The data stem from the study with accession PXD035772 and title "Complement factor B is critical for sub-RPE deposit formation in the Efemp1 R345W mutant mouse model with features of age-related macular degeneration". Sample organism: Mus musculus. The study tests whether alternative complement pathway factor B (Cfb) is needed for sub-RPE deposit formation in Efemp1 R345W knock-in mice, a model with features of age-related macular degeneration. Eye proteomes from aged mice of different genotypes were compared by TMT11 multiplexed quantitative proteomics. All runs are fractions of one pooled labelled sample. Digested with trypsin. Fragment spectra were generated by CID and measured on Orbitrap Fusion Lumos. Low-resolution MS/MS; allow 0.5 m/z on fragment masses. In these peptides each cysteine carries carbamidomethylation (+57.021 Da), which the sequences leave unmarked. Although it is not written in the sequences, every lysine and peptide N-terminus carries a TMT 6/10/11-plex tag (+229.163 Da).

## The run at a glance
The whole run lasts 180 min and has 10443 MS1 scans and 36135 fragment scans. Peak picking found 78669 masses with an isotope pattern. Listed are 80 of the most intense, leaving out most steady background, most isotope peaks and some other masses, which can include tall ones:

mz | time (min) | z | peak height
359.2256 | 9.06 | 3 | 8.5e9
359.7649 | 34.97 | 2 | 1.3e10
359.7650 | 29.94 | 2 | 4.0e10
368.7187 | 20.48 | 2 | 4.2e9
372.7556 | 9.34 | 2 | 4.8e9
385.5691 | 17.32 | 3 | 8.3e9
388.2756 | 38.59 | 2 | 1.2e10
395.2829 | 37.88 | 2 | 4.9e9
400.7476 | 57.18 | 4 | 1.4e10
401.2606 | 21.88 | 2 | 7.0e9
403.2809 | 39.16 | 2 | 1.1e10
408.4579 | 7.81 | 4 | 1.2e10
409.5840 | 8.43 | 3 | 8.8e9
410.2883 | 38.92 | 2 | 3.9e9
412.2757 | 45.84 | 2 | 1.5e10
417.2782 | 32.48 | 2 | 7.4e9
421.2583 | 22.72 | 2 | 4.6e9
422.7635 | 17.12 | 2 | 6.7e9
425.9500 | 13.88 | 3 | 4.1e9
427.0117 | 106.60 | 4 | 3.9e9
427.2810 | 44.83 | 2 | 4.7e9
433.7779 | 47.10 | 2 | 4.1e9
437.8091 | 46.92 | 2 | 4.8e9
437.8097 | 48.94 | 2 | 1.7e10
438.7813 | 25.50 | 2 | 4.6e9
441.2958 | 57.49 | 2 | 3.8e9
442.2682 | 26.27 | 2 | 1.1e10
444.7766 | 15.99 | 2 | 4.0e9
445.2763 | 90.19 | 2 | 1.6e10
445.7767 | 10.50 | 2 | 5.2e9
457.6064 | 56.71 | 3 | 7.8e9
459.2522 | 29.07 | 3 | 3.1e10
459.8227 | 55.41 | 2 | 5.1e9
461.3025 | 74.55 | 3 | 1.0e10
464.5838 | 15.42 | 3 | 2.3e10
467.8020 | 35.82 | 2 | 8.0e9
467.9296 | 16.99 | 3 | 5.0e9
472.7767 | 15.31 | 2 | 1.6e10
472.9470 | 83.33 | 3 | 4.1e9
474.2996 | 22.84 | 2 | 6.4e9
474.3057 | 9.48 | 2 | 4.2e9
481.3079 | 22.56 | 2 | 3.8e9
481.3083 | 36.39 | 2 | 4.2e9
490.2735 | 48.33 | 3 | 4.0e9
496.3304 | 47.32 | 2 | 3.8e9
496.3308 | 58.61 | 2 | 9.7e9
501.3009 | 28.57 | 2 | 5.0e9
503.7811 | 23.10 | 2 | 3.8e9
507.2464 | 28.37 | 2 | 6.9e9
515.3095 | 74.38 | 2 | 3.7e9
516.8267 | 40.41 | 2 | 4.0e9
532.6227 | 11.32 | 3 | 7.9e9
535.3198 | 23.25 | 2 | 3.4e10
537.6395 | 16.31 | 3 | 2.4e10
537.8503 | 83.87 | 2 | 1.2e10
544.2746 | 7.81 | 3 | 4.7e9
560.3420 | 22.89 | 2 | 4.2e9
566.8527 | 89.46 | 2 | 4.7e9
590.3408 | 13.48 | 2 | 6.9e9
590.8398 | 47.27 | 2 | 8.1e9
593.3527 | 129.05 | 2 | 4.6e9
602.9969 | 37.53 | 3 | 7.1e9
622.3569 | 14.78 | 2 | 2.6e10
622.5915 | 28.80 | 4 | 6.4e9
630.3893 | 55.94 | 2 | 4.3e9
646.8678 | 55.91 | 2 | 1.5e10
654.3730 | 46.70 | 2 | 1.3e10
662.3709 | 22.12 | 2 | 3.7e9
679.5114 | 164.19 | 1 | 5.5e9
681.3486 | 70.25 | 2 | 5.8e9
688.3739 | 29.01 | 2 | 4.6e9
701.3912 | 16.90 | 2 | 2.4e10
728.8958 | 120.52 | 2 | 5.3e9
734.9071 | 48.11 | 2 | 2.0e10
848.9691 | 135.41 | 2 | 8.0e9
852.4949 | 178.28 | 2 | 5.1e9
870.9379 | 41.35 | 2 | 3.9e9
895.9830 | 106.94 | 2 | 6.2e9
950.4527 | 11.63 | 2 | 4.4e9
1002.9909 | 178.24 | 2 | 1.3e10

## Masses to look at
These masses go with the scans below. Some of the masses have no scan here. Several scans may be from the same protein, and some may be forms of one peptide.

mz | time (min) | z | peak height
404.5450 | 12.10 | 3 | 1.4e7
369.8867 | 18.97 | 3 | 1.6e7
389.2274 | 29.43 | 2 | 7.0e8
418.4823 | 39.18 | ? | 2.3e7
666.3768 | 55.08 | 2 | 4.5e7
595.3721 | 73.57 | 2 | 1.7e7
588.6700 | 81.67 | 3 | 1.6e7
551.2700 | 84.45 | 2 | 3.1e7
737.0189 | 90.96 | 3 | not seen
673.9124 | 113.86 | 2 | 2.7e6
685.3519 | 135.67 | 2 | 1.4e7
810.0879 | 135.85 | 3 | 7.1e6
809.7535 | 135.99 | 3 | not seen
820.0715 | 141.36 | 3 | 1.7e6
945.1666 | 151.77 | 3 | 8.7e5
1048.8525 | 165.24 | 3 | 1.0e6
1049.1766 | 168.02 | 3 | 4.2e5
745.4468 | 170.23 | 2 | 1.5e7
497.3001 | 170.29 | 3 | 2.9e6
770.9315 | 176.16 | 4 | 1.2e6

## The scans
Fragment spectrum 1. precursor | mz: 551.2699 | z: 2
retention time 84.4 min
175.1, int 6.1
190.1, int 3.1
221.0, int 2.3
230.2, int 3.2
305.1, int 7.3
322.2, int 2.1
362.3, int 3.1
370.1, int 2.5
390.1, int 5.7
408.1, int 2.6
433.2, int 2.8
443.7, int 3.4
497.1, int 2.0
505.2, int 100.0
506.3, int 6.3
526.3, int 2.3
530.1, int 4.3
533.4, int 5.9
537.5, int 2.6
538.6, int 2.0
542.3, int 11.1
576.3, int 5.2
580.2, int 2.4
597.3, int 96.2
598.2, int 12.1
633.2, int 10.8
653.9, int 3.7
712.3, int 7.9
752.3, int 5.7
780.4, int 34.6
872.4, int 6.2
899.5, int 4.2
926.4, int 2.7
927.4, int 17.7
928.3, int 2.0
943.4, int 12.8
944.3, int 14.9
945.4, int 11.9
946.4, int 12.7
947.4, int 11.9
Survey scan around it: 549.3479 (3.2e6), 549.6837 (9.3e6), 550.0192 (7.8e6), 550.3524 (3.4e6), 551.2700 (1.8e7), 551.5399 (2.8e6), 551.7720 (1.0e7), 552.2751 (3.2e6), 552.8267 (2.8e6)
Match: CDAGFFR 0.99
Source protein: Laminin subunit alpha-4 (Lama4, P97927)
Peaks accounted for: b2 at 505.2, y5 at 597.3, b5 at 780.4, b6 at 927.4, y5 13C at 598.2, p-H2O^2 at 542.3, b4 at 633.2, y6 at 712.3, y2-NH3 at 305.1, b2 13C at 506.3, y1 at 175.1, a5 at 752.3, b1 at 390.1, b3 at 576.3, a6 at 899.5, a1 at 362.3, y5-NH3 at 580.2, y4 at 526.3, y2 at 322.2, b6 13C at 928.3

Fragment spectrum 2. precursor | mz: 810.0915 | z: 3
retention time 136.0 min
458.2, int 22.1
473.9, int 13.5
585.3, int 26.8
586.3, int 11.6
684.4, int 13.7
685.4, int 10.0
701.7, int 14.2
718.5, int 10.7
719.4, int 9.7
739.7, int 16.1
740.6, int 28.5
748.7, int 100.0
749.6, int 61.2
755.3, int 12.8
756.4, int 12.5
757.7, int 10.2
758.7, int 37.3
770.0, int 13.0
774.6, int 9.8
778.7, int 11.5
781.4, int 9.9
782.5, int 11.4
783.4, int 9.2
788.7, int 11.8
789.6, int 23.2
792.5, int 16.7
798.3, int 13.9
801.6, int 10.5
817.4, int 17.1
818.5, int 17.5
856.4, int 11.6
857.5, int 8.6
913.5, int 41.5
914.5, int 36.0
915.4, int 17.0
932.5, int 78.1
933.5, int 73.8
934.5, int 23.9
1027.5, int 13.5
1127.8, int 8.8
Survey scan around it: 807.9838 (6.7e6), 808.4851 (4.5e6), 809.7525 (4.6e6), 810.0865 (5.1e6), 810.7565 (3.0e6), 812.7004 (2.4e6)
Match: DIPYVDPSGNNLGTAVTTAHR as its M+1 isotope 0.85
Source protein: Collagen alpha-1(VII) chain (Col7a1, Q63870)
Peaks accounted for: y15^2 or b12-H2O^2 at 748.7, b6 at 932.5, y9 at 913.5, y5 at 585.3, b2 at 458.2, b5 at 817.4, y6 at 684.4, y7 at 755.3, y5 13C at 586.3, y8 at 856.4, b4 at 718.5

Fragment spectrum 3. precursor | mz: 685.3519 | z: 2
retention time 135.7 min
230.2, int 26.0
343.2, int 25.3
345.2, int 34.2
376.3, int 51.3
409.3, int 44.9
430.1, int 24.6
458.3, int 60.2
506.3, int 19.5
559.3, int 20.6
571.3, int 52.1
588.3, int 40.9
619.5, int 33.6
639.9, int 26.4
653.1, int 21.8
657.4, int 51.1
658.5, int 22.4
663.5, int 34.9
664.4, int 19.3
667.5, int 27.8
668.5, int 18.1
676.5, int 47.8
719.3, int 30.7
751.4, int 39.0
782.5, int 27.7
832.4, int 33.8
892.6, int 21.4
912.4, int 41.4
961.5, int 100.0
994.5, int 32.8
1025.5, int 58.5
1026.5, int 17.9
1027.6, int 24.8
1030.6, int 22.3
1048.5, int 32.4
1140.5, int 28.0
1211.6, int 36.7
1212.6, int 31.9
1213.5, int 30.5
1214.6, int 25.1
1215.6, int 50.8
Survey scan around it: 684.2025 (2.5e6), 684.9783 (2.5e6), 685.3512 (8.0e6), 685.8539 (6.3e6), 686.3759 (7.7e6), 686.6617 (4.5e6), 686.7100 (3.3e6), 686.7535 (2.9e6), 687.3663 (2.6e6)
Match: DITCLESFR 0.99
Source protein: Myomesin-1 (Myom1, Q62234)
Peaks accounted for: b6 at 961.5, b2 at 458.3, y8 at 1025.5, p-H2O^2 at 676.5, y3 at 409.3, y7 at 912.4, b1 at 345.2, b5 at 832.4, b7 at 1048.5, b4 at 719.3, a2 at 430.1, b7-H2O at 1030.6, b3 at 559.3, y8 13C at 1026.5

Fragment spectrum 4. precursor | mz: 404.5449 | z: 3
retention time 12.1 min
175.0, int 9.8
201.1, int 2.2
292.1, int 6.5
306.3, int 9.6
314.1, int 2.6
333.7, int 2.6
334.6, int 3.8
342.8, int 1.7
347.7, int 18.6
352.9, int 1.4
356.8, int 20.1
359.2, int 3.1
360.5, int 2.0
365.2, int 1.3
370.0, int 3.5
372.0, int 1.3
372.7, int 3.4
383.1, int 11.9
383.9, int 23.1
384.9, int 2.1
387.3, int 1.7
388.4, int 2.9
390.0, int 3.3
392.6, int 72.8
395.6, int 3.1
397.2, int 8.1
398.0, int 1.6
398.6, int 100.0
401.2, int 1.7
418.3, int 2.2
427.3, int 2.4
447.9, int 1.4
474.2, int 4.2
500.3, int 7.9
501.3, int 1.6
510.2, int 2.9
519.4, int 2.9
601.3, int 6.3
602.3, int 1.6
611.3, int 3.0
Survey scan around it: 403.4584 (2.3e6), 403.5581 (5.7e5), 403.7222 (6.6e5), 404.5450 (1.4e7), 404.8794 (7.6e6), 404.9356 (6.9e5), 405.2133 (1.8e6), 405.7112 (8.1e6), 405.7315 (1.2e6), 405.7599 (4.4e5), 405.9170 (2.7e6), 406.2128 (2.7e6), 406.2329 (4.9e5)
Match: EDHTVPER 0.98
Source protein: Inter-alpha-trypsin inhibitor heavy chain H3 (Itih3, Q61704)
Peaks accounted for: p-H2O^3 at 398.6, b4^2 at 356.8, b4-H2O^2 at 347.7, y3-H2O at 383.1, y1 at 175.0, b3^2 at 306.3, b5-H2O^2 at 397.2, y4 at 500.3, y5 at 601.3, b2 at 474.2, b1 at 359.2, b3 at 611.3, b7^2 at 519.4, y7^2 at 427.3, y3^2 at 201.1, y4 13C at 501.3, y5 13C at 602.3

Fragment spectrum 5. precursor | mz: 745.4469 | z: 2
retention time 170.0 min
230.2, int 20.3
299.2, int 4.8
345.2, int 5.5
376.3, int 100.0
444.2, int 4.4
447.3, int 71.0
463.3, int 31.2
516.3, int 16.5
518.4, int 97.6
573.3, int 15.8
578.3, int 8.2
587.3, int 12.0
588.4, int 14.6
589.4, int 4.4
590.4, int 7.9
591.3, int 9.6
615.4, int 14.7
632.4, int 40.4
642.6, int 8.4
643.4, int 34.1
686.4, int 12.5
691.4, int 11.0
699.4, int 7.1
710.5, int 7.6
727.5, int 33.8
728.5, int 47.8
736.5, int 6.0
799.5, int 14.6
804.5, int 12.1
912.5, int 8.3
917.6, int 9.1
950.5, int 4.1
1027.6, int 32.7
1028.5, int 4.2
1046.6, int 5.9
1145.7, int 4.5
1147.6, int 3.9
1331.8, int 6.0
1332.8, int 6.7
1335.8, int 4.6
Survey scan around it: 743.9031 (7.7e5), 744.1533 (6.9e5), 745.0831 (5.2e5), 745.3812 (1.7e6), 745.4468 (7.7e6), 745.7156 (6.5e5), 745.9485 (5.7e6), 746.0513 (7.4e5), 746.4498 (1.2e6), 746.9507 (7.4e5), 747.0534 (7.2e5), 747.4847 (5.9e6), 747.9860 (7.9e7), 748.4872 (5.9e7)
Match: DVEILLDSK 0.99
Source protein: Laminin subunit alpha-4 (Lama4, P97927)
Peaks accounted for: y1 at 376.3, b7 at 1027.6, y2 at 463.3, b3 at 573.3, b5 at 799.5, b4 at 686.4, y5 at 804.5, y4 at 691.4, y6 at 917.6, b6 at 912.5, y3 at 578.3, p-H2O^2 at 736.5, y7 at 1046.6, b1 at 345.2, y8 at 1145.7, b2 at 444.2

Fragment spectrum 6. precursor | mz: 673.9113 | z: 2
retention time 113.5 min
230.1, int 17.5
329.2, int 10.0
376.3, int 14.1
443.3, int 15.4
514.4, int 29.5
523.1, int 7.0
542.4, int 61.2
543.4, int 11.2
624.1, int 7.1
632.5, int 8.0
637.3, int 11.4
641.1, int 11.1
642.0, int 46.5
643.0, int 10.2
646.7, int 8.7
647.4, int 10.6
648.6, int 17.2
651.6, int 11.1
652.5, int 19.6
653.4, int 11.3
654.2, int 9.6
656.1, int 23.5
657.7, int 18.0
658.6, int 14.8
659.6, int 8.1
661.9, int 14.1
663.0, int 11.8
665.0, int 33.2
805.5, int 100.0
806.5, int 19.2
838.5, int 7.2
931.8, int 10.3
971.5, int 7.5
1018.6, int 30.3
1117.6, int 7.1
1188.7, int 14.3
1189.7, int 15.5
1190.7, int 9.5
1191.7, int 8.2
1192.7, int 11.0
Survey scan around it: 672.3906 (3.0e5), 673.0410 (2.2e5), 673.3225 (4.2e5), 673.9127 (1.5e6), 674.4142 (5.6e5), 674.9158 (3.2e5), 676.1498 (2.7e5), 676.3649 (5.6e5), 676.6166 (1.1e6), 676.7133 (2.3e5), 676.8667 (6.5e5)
Match: VGGVPANFK 0.99
Source protein: Laminin subunit alpha-4 (Lama4, P97927)
Peaks accounted for: y5 at 805.5, b4 at 542.4, p-H2O^2 at 665.0, y8 at 1018.6, b3 at 443.3, y1 at 376.3, y3 at 637.3, b4 13C at 543.4, b1 at 329.2, b8 at 971.5

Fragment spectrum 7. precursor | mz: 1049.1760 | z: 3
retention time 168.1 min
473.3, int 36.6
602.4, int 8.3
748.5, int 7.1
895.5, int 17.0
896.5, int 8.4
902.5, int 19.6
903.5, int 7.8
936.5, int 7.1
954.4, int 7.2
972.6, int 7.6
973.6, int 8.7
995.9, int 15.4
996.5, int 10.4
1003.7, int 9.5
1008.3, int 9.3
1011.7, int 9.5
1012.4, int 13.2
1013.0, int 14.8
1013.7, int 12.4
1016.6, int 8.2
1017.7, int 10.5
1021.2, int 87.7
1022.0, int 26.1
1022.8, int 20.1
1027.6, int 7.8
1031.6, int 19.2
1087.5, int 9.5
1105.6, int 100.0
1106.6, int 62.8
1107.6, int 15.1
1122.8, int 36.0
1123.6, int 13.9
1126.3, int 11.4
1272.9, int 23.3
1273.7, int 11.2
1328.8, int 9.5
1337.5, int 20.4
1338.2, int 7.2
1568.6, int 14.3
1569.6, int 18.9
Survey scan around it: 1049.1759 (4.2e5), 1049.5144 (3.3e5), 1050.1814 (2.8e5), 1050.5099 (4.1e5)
Match: LLEYM(ox)PLPPEEAEN(deam)GENAGNEEPK 0.75
Source protein: Apoptosis inhibitor 5 (Api5, O35841), if the peptide is right
Peaks accounted for: b7 at 1105.6, y17^2 at 1021.2, b7 13C at 1106.6, y2 at 473.3, b18^2 at 1122.8, y6 at 902.5, b5 at 895.5, y19^2 at 1126.3, y10 at 1273.7, y8 or b17^2 at 1087.5, y7 at 973.6, b5 13C at 896.5, y3 at 602.4, y6 13C at 903.5, y16^2 at 972.6, b4 at 748.5

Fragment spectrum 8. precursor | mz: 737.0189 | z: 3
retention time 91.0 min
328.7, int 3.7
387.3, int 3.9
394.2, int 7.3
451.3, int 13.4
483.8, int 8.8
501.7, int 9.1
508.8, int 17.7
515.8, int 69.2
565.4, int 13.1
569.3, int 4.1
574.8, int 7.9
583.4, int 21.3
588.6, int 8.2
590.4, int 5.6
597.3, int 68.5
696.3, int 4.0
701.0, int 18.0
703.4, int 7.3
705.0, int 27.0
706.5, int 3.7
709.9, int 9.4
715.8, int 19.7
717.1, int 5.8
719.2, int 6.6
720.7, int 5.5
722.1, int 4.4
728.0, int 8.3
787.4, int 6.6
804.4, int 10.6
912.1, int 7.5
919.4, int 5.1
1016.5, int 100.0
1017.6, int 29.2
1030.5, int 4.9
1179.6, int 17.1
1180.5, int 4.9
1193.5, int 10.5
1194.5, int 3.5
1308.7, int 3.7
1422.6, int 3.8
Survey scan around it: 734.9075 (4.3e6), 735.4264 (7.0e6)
Match: M(ox)AHAMNEYPDSCAVLVR 0.55; else MAHAM(ox)NEYPDSCAVLVR 0.40
Localization is not certain.
Source protein: Methylthioribulose-1-phosphate dehydratase (Apip, Q9WVQ5)
Fragments explained for the leading candidate: y9 at 1016.5, b7^2 at 515.8, b8^2 at 597.3, y9 13C at 1017.6, y9^2 at 508.8, y10 at 1179.6, b6^2 or y8-H2O^2 at 451.3, y7 at 804.4, b8 at 1193.5, b14^2 at 912.1, b5^2 at 394.2, b5 at 787.4, y10^2 at 590.4, y8 at 919.4, b7 at 1030.5, y10 13C at 1180.5, y3 at 387.3, y12 at 1422.6, y11 at 1308.7, b4^2 at 328.7, b8 13C at 1194.5

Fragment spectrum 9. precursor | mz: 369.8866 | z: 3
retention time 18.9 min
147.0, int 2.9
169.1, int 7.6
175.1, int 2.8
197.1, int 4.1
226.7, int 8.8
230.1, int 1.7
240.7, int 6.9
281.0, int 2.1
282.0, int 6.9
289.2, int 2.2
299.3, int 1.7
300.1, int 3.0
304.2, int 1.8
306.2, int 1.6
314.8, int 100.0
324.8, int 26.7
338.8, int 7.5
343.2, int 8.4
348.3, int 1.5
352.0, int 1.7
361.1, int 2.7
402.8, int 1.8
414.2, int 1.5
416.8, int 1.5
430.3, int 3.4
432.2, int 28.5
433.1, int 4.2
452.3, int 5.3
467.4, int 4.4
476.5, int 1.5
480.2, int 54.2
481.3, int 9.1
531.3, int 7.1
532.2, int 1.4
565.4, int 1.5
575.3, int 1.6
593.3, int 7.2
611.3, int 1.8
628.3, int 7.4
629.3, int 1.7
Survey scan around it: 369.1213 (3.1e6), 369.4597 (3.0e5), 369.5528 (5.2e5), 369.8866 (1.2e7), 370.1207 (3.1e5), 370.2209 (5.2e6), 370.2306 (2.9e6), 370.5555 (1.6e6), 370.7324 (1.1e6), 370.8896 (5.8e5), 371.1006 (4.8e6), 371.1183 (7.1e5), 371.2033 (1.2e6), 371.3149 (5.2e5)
Match: IHPVQER 0.50; else LHPVQER 0.50
Leucine and isoleucine cannot be told apart here.
Source protein: Aldehyde oxidase 3 (Aox3, G3X982) (or a close relative)
Fragments explained for the leading candidate: y5^2 at 314.8, b2 at 480.2, y3 at 432.2, b2 13C at 481.3, b1 at 343.2, b4^2 at 338.8, y5 at 628.3, y4 at 531.3, b2^2 at 240.7, a2 at 452.3, b6^2 at 467.4, y3 13C at 433.1, y1 at 175.1, b3^2 at 289.2, y5 13C at 629.3, y4 13C at 532.2

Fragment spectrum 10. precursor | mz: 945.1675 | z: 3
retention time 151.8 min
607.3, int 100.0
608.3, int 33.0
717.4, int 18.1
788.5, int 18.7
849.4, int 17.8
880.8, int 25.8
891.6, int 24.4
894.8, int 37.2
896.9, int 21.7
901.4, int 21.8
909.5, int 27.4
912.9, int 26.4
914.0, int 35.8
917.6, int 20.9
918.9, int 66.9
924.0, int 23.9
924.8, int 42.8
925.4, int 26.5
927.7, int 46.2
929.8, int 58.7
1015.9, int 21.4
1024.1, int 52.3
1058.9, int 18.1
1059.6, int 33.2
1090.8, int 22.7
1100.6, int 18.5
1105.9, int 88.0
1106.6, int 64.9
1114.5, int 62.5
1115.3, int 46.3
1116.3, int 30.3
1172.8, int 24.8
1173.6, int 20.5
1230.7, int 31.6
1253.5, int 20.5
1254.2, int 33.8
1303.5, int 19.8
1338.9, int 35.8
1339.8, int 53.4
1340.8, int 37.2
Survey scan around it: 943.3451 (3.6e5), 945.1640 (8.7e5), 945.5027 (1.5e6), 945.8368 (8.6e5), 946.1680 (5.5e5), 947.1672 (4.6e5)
Match: VYDQPFRNPALQEEEALNNK 0.99
Source protein: CST complex subunit STN1 (Stn1, Q8K2X3)
Peaks accounted for: b3 at 607.3, y17^2 at 1114.5, b13^2 at 894.8, b3 13C at 608.3, b18^2 at 1172.8, y6 at 917.6, y19^2 at 1253.5, y9 at 1303.5, y5 at 788.5, y4 or b4-H2O at 717.4, b16^2 at 1058.9

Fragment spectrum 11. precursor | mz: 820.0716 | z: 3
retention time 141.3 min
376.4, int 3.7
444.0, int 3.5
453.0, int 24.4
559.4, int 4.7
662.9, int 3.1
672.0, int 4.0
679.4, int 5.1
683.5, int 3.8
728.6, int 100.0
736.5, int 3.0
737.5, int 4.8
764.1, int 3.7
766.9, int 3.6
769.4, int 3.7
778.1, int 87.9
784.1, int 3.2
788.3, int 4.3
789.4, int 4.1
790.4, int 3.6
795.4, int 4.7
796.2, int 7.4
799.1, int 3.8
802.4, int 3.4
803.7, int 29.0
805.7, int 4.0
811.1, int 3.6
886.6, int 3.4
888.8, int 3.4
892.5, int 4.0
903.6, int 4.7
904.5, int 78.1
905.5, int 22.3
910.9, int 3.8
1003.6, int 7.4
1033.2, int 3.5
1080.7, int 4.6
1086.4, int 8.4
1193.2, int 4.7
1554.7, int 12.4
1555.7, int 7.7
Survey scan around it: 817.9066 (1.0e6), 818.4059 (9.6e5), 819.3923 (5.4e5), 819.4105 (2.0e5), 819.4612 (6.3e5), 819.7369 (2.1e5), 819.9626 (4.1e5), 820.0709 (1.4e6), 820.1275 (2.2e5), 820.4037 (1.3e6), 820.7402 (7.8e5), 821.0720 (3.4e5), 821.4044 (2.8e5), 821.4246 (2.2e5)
Match: M(ox)ACEDQFTNLVPQTDSK 0.90
Source protein: Aldehyde oxidase 3 (Aox3, G3X982)
Peaks accounted for: b10^2 at 728.6, b11^2 at 778.1, y6 at 904.5, y12^2 at 803.7, y6^2 at 453.0, y6 13C at 905.5, b11 at 1554.7, b11 13C at 1555.7, y7 at 1003.6, y4 at 679.4, b4 at 737.5, b9^2 at 672.0, y1 at 376.4, y6-H2O at 886.6, b9-H2O^2 at 662.9

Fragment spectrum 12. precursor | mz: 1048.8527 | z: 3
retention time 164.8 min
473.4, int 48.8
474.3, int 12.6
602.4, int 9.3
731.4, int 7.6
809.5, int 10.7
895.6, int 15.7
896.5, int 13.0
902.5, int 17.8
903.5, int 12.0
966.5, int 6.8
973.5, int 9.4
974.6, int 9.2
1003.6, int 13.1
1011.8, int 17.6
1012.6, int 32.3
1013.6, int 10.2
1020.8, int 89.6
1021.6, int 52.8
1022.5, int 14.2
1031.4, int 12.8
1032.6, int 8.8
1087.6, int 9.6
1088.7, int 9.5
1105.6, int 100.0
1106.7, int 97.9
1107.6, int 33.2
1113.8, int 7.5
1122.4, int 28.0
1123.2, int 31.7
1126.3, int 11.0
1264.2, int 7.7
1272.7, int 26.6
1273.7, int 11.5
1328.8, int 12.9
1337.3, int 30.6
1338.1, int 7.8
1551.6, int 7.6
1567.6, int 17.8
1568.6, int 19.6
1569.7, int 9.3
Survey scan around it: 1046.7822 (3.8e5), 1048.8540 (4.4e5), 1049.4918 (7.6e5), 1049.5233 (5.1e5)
Match: LLEYM(ox)PLPPEEAENGENAGNEEPK 0.90
Source protein: Apoptosis inhibitor 5 (Api5, O35841)
Peaks accounted for: b7 at 1105.6, y17^2 at 1020.8, y2 at 473.4, b18^2 at 1122.4, y6 at 902.5, b5 at 895.6, y2 13C at 474.3, y6 13C at 903.5, y10 at 1273.7, y8 at 1087.6, y7 at 973.5, y3 at 602.4, y4 at 731.4

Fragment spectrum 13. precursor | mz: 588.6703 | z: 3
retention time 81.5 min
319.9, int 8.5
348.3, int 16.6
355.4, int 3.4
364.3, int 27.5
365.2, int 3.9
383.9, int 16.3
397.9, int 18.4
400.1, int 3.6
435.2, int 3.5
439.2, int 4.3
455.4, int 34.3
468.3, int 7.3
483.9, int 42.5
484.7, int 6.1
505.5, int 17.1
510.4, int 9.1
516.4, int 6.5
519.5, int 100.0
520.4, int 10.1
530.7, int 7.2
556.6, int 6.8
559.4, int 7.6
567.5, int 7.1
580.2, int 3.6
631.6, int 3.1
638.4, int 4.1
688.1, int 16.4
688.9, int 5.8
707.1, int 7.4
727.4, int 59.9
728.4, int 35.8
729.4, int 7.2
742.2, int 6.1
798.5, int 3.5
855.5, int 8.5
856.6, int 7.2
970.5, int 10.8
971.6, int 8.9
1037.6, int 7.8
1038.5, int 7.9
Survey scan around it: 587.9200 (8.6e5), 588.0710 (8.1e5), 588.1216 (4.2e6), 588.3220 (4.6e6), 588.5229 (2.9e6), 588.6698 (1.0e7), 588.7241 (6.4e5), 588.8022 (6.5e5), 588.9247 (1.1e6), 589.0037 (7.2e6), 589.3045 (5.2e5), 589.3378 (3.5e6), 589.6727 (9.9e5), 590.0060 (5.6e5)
Match: THVAGVDGAPASVVVR 0.99
Source protein: Collagen alpha-1(VII) chain (Col7a1, Q63870)
Peaks accounted for: b9^2 at 519.5, y7 at 727.4, b8^2 at 483.9, y7 13C at 728.4, b7^2 at 455.4, y7^2 at 364.3, b6^2 at 397.9, b5^2 at 348.3, y10 at 970.5, b9-H2O^2 at 510.4, b4^2 at 319.9, y9 at 855.5, b9 at 1037.6, y5 at 559.4, b2 at 468.3, b3 at 567.5, b4 at 638.4, y8 at 798.5

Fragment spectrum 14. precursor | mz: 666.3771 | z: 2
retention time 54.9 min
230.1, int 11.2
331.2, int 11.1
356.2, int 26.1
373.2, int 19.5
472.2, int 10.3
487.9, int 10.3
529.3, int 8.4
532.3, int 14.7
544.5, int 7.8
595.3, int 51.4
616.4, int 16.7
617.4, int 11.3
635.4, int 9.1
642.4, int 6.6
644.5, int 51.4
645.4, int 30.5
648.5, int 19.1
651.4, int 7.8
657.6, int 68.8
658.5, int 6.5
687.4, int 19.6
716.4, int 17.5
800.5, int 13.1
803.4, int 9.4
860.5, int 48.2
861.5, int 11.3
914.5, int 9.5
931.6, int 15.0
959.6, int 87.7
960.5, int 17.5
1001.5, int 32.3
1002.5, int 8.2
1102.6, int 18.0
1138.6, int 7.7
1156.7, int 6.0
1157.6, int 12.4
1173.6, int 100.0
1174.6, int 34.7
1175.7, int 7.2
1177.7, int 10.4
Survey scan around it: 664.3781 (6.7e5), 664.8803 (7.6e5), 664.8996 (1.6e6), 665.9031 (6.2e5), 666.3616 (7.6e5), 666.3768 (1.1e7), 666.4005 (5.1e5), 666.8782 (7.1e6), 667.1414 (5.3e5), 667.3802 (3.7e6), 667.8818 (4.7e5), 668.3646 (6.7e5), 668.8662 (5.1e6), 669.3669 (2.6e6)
Match: TSNLASGVPTR 0.99
Source protein: LOC100046793 protein (LOC100046793, A0A5E3)
Peaks accounted for: b8 at 959.6, p-H2O^2 at 657.6, b7 at 860.5, y10 at 1001.5, y3-NH3 at 356.2, y7 at 687.4, y3 at 373.2, b5 at 716.4, b8 13C at 960.5, y6 at 616.4, a8 at 931.6, b3 at 532.3, y8 at 800.5, b10 at 1157.6, b7 13C at 861.5, b1 at 331.2, y4 at 472.2, y9 at 914.5, b6 at 803.4, y5 at 529.3, y10 13C at 1002.5

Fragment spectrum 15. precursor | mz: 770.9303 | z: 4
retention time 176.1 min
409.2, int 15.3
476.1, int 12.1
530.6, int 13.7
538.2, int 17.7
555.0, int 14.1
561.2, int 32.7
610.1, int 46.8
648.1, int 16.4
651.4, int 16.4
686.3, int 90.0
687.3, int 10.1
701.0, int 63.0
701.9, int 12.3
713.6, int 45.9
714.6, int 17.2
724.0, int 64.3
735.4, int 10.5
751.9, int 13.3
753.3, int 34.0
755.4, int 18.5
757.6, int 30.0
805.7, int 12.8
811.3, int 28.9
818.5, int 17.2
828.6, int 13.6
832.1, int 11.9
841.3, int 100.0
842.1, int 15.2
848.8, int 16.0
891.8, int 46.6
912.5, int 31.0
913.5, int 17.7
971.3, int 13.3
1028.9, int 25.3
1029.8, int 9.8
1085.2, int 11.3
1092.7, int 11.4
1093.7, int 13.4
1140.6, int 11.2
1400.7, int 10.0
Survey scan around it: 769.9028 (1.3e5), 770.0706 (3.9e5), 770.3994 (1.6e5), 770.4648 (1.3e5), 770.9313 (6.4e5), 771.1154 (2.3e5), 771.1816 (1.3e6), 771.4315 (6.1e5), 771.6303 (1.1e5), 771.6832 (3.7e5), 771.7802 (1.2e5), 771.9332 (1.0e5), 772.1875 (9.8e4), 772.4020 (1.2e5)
Match: KKDPVAVPSAPYDITCLESFR 0.99
Source protein: Myomesin-1 (Myom1, Q62234)
Peaks accounted for: b10^2 at 841.3, b13^3 at 686.3, b14^3 at 724.0, y11^2 at 701.0, b18^3 at 891.8, b7^2 at 713.6, b10^3 at 561.2, y7 at 912.5, b15^3 at 757.6, y6 at 811.3, b13^2 at 1028.9, y4 at 538.2, y5 at 651.4, b12^3 at 648.1, b17^3 at 848.8, y3 at 409.2, b3^2 at 530.6, y14^2 at 828.6, b12^2 at 971.3, b9^2 at 805.7, b10-H2O^2 or y20^3 at 832.1, b14^2 at 1085.2, y9 at 1140.6, y11 at 1400.7

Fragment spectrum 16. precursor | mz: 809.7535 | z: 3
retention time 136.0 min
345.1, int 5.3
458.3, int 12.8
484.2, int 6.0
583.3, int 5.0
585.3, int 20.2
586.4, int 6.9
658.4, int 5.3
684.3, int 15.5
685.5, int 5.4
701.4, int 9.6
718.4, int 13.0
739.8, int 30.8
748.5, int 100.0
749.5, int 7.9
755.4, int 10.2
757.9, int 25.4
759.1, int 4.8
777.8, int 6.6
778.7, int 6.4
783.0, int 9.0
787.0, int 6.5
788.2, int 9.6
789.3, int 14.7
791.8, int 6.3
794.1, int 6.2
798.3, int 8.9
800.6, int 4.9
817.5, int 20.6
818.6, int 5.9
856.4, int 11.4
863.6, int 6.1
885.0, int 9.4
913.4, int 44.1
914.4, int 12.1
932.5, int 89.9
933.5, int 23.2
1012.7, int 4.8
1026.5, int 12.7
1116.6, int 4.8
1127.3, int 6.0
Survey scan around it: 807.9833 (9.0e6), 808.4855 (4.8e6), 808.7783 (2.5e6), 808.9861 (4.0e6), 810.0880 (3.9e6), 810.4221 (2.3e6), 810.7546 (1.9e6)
Match: DIPYVDPSGNNLGTAVTTAHR 0.99
Source protein: Collagen alpha-1(VII) chain (Col7a1, Q63870)
Peaks accounted for: y15^2 at 748.5, b6 at 932.5, y9 at 913.4, b12^2 at 757.9, b6 13C at 933.5, b5 at 817.5, y5 at 585.3, y6 at 684.3, b4 at 718.4, b2 at 458.3, y10 at 1026.5, y8 at 856.4, y7 at 755.4, b11^2 at 701.4, y5 13C at 586.4, b15-H2O^2 at 863.6, y4 at 484.2, b20^2 at 1127.3, b5 13C at 818.6, y6 13C at 685.5, b1 at 345.1, b8 at 1116.6

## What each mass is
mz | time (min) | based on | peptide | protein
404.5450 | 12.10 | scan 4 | EDHTVPER | Itih3
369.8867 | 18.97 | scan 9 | IHPVQER (I or L uncertain) | Aox3 (or a close relative)
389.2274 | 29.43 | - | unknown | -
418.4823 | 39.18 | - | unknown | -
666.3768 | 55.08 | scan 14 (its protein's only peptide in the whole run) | TSNLASGVPTR | LOC100046793 protein (A0A5E3) (rests on one peptide)
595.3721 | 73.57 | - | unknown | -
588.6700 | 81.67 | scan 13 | THVAGVDGAPASVVVR | Col7a1
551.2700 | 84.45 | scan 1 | CDAGFFR | Lama4
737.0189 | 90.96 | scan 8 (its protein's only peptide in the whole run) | M(ox)AHAMNEYPDSCAVLVR (site uncertain) | Apip (rests on one peptide)
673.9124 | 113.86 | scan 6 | VGGVPANFK | Lama4
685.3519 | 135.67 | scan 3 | DITCLESFR | Myom1
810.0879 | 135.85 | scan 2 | DIPYVDPSGNNLGTAVTTAHR as its M+1 isotope | Col7a1
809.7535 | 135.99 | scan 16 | DIPYVDPSGNNLGTAVTTAHR | Col7a1
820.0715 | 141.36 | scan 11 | M(ox)ACEDQFTNLVPQTDSK | Aox3
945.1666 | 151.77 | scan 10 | VYDQPFRNPALQEEEALNNK | Stn1
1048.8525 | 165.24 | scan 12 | LLEYM(ox)PLPPEEAENGENAGNEEPK | Api5
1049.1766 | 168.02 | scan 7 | LLEYM(ox)PLPPEEAEN(deam)GENAGNEEPK (uncertain) | Api5, if the peptide is right
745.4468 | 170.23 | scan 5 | DVEILLDSK | Lama4
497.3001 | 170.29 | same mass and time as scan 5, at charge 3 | DVEILLDSK | Lama4
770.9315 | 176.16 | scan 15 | KKDPVAVPSAPYDITCLESFR | Myom1

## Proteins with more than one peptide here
- Scans 1, 5 and 6: 3 peptides of Laminin subunit alpha-4 (Lama4, P97927). These scans cover residues 67-73, 909-917 and 979-987 of its 1816 residues.
- Scans 2, 13 and 16: 2 peptides of Collagen alpha-1(VII) chain (Col7a1, Q63870). These scans cover residues 756-771 and 1124-1144 of its 2944 residues.
- Scans 3 and 15: 2 peptides of Myomesin-1 (Myom1, Q62234). These scans cover residues 909-929 of its 1667 residues.
- Scans 9 and 11: 2 peptides of Aldehyde oxidase 3 (Aox3, G3X982). These scans cover residues 102-108 and 1309-1325 of its 1335 residues. 1 of the peptides could also come from a close relative.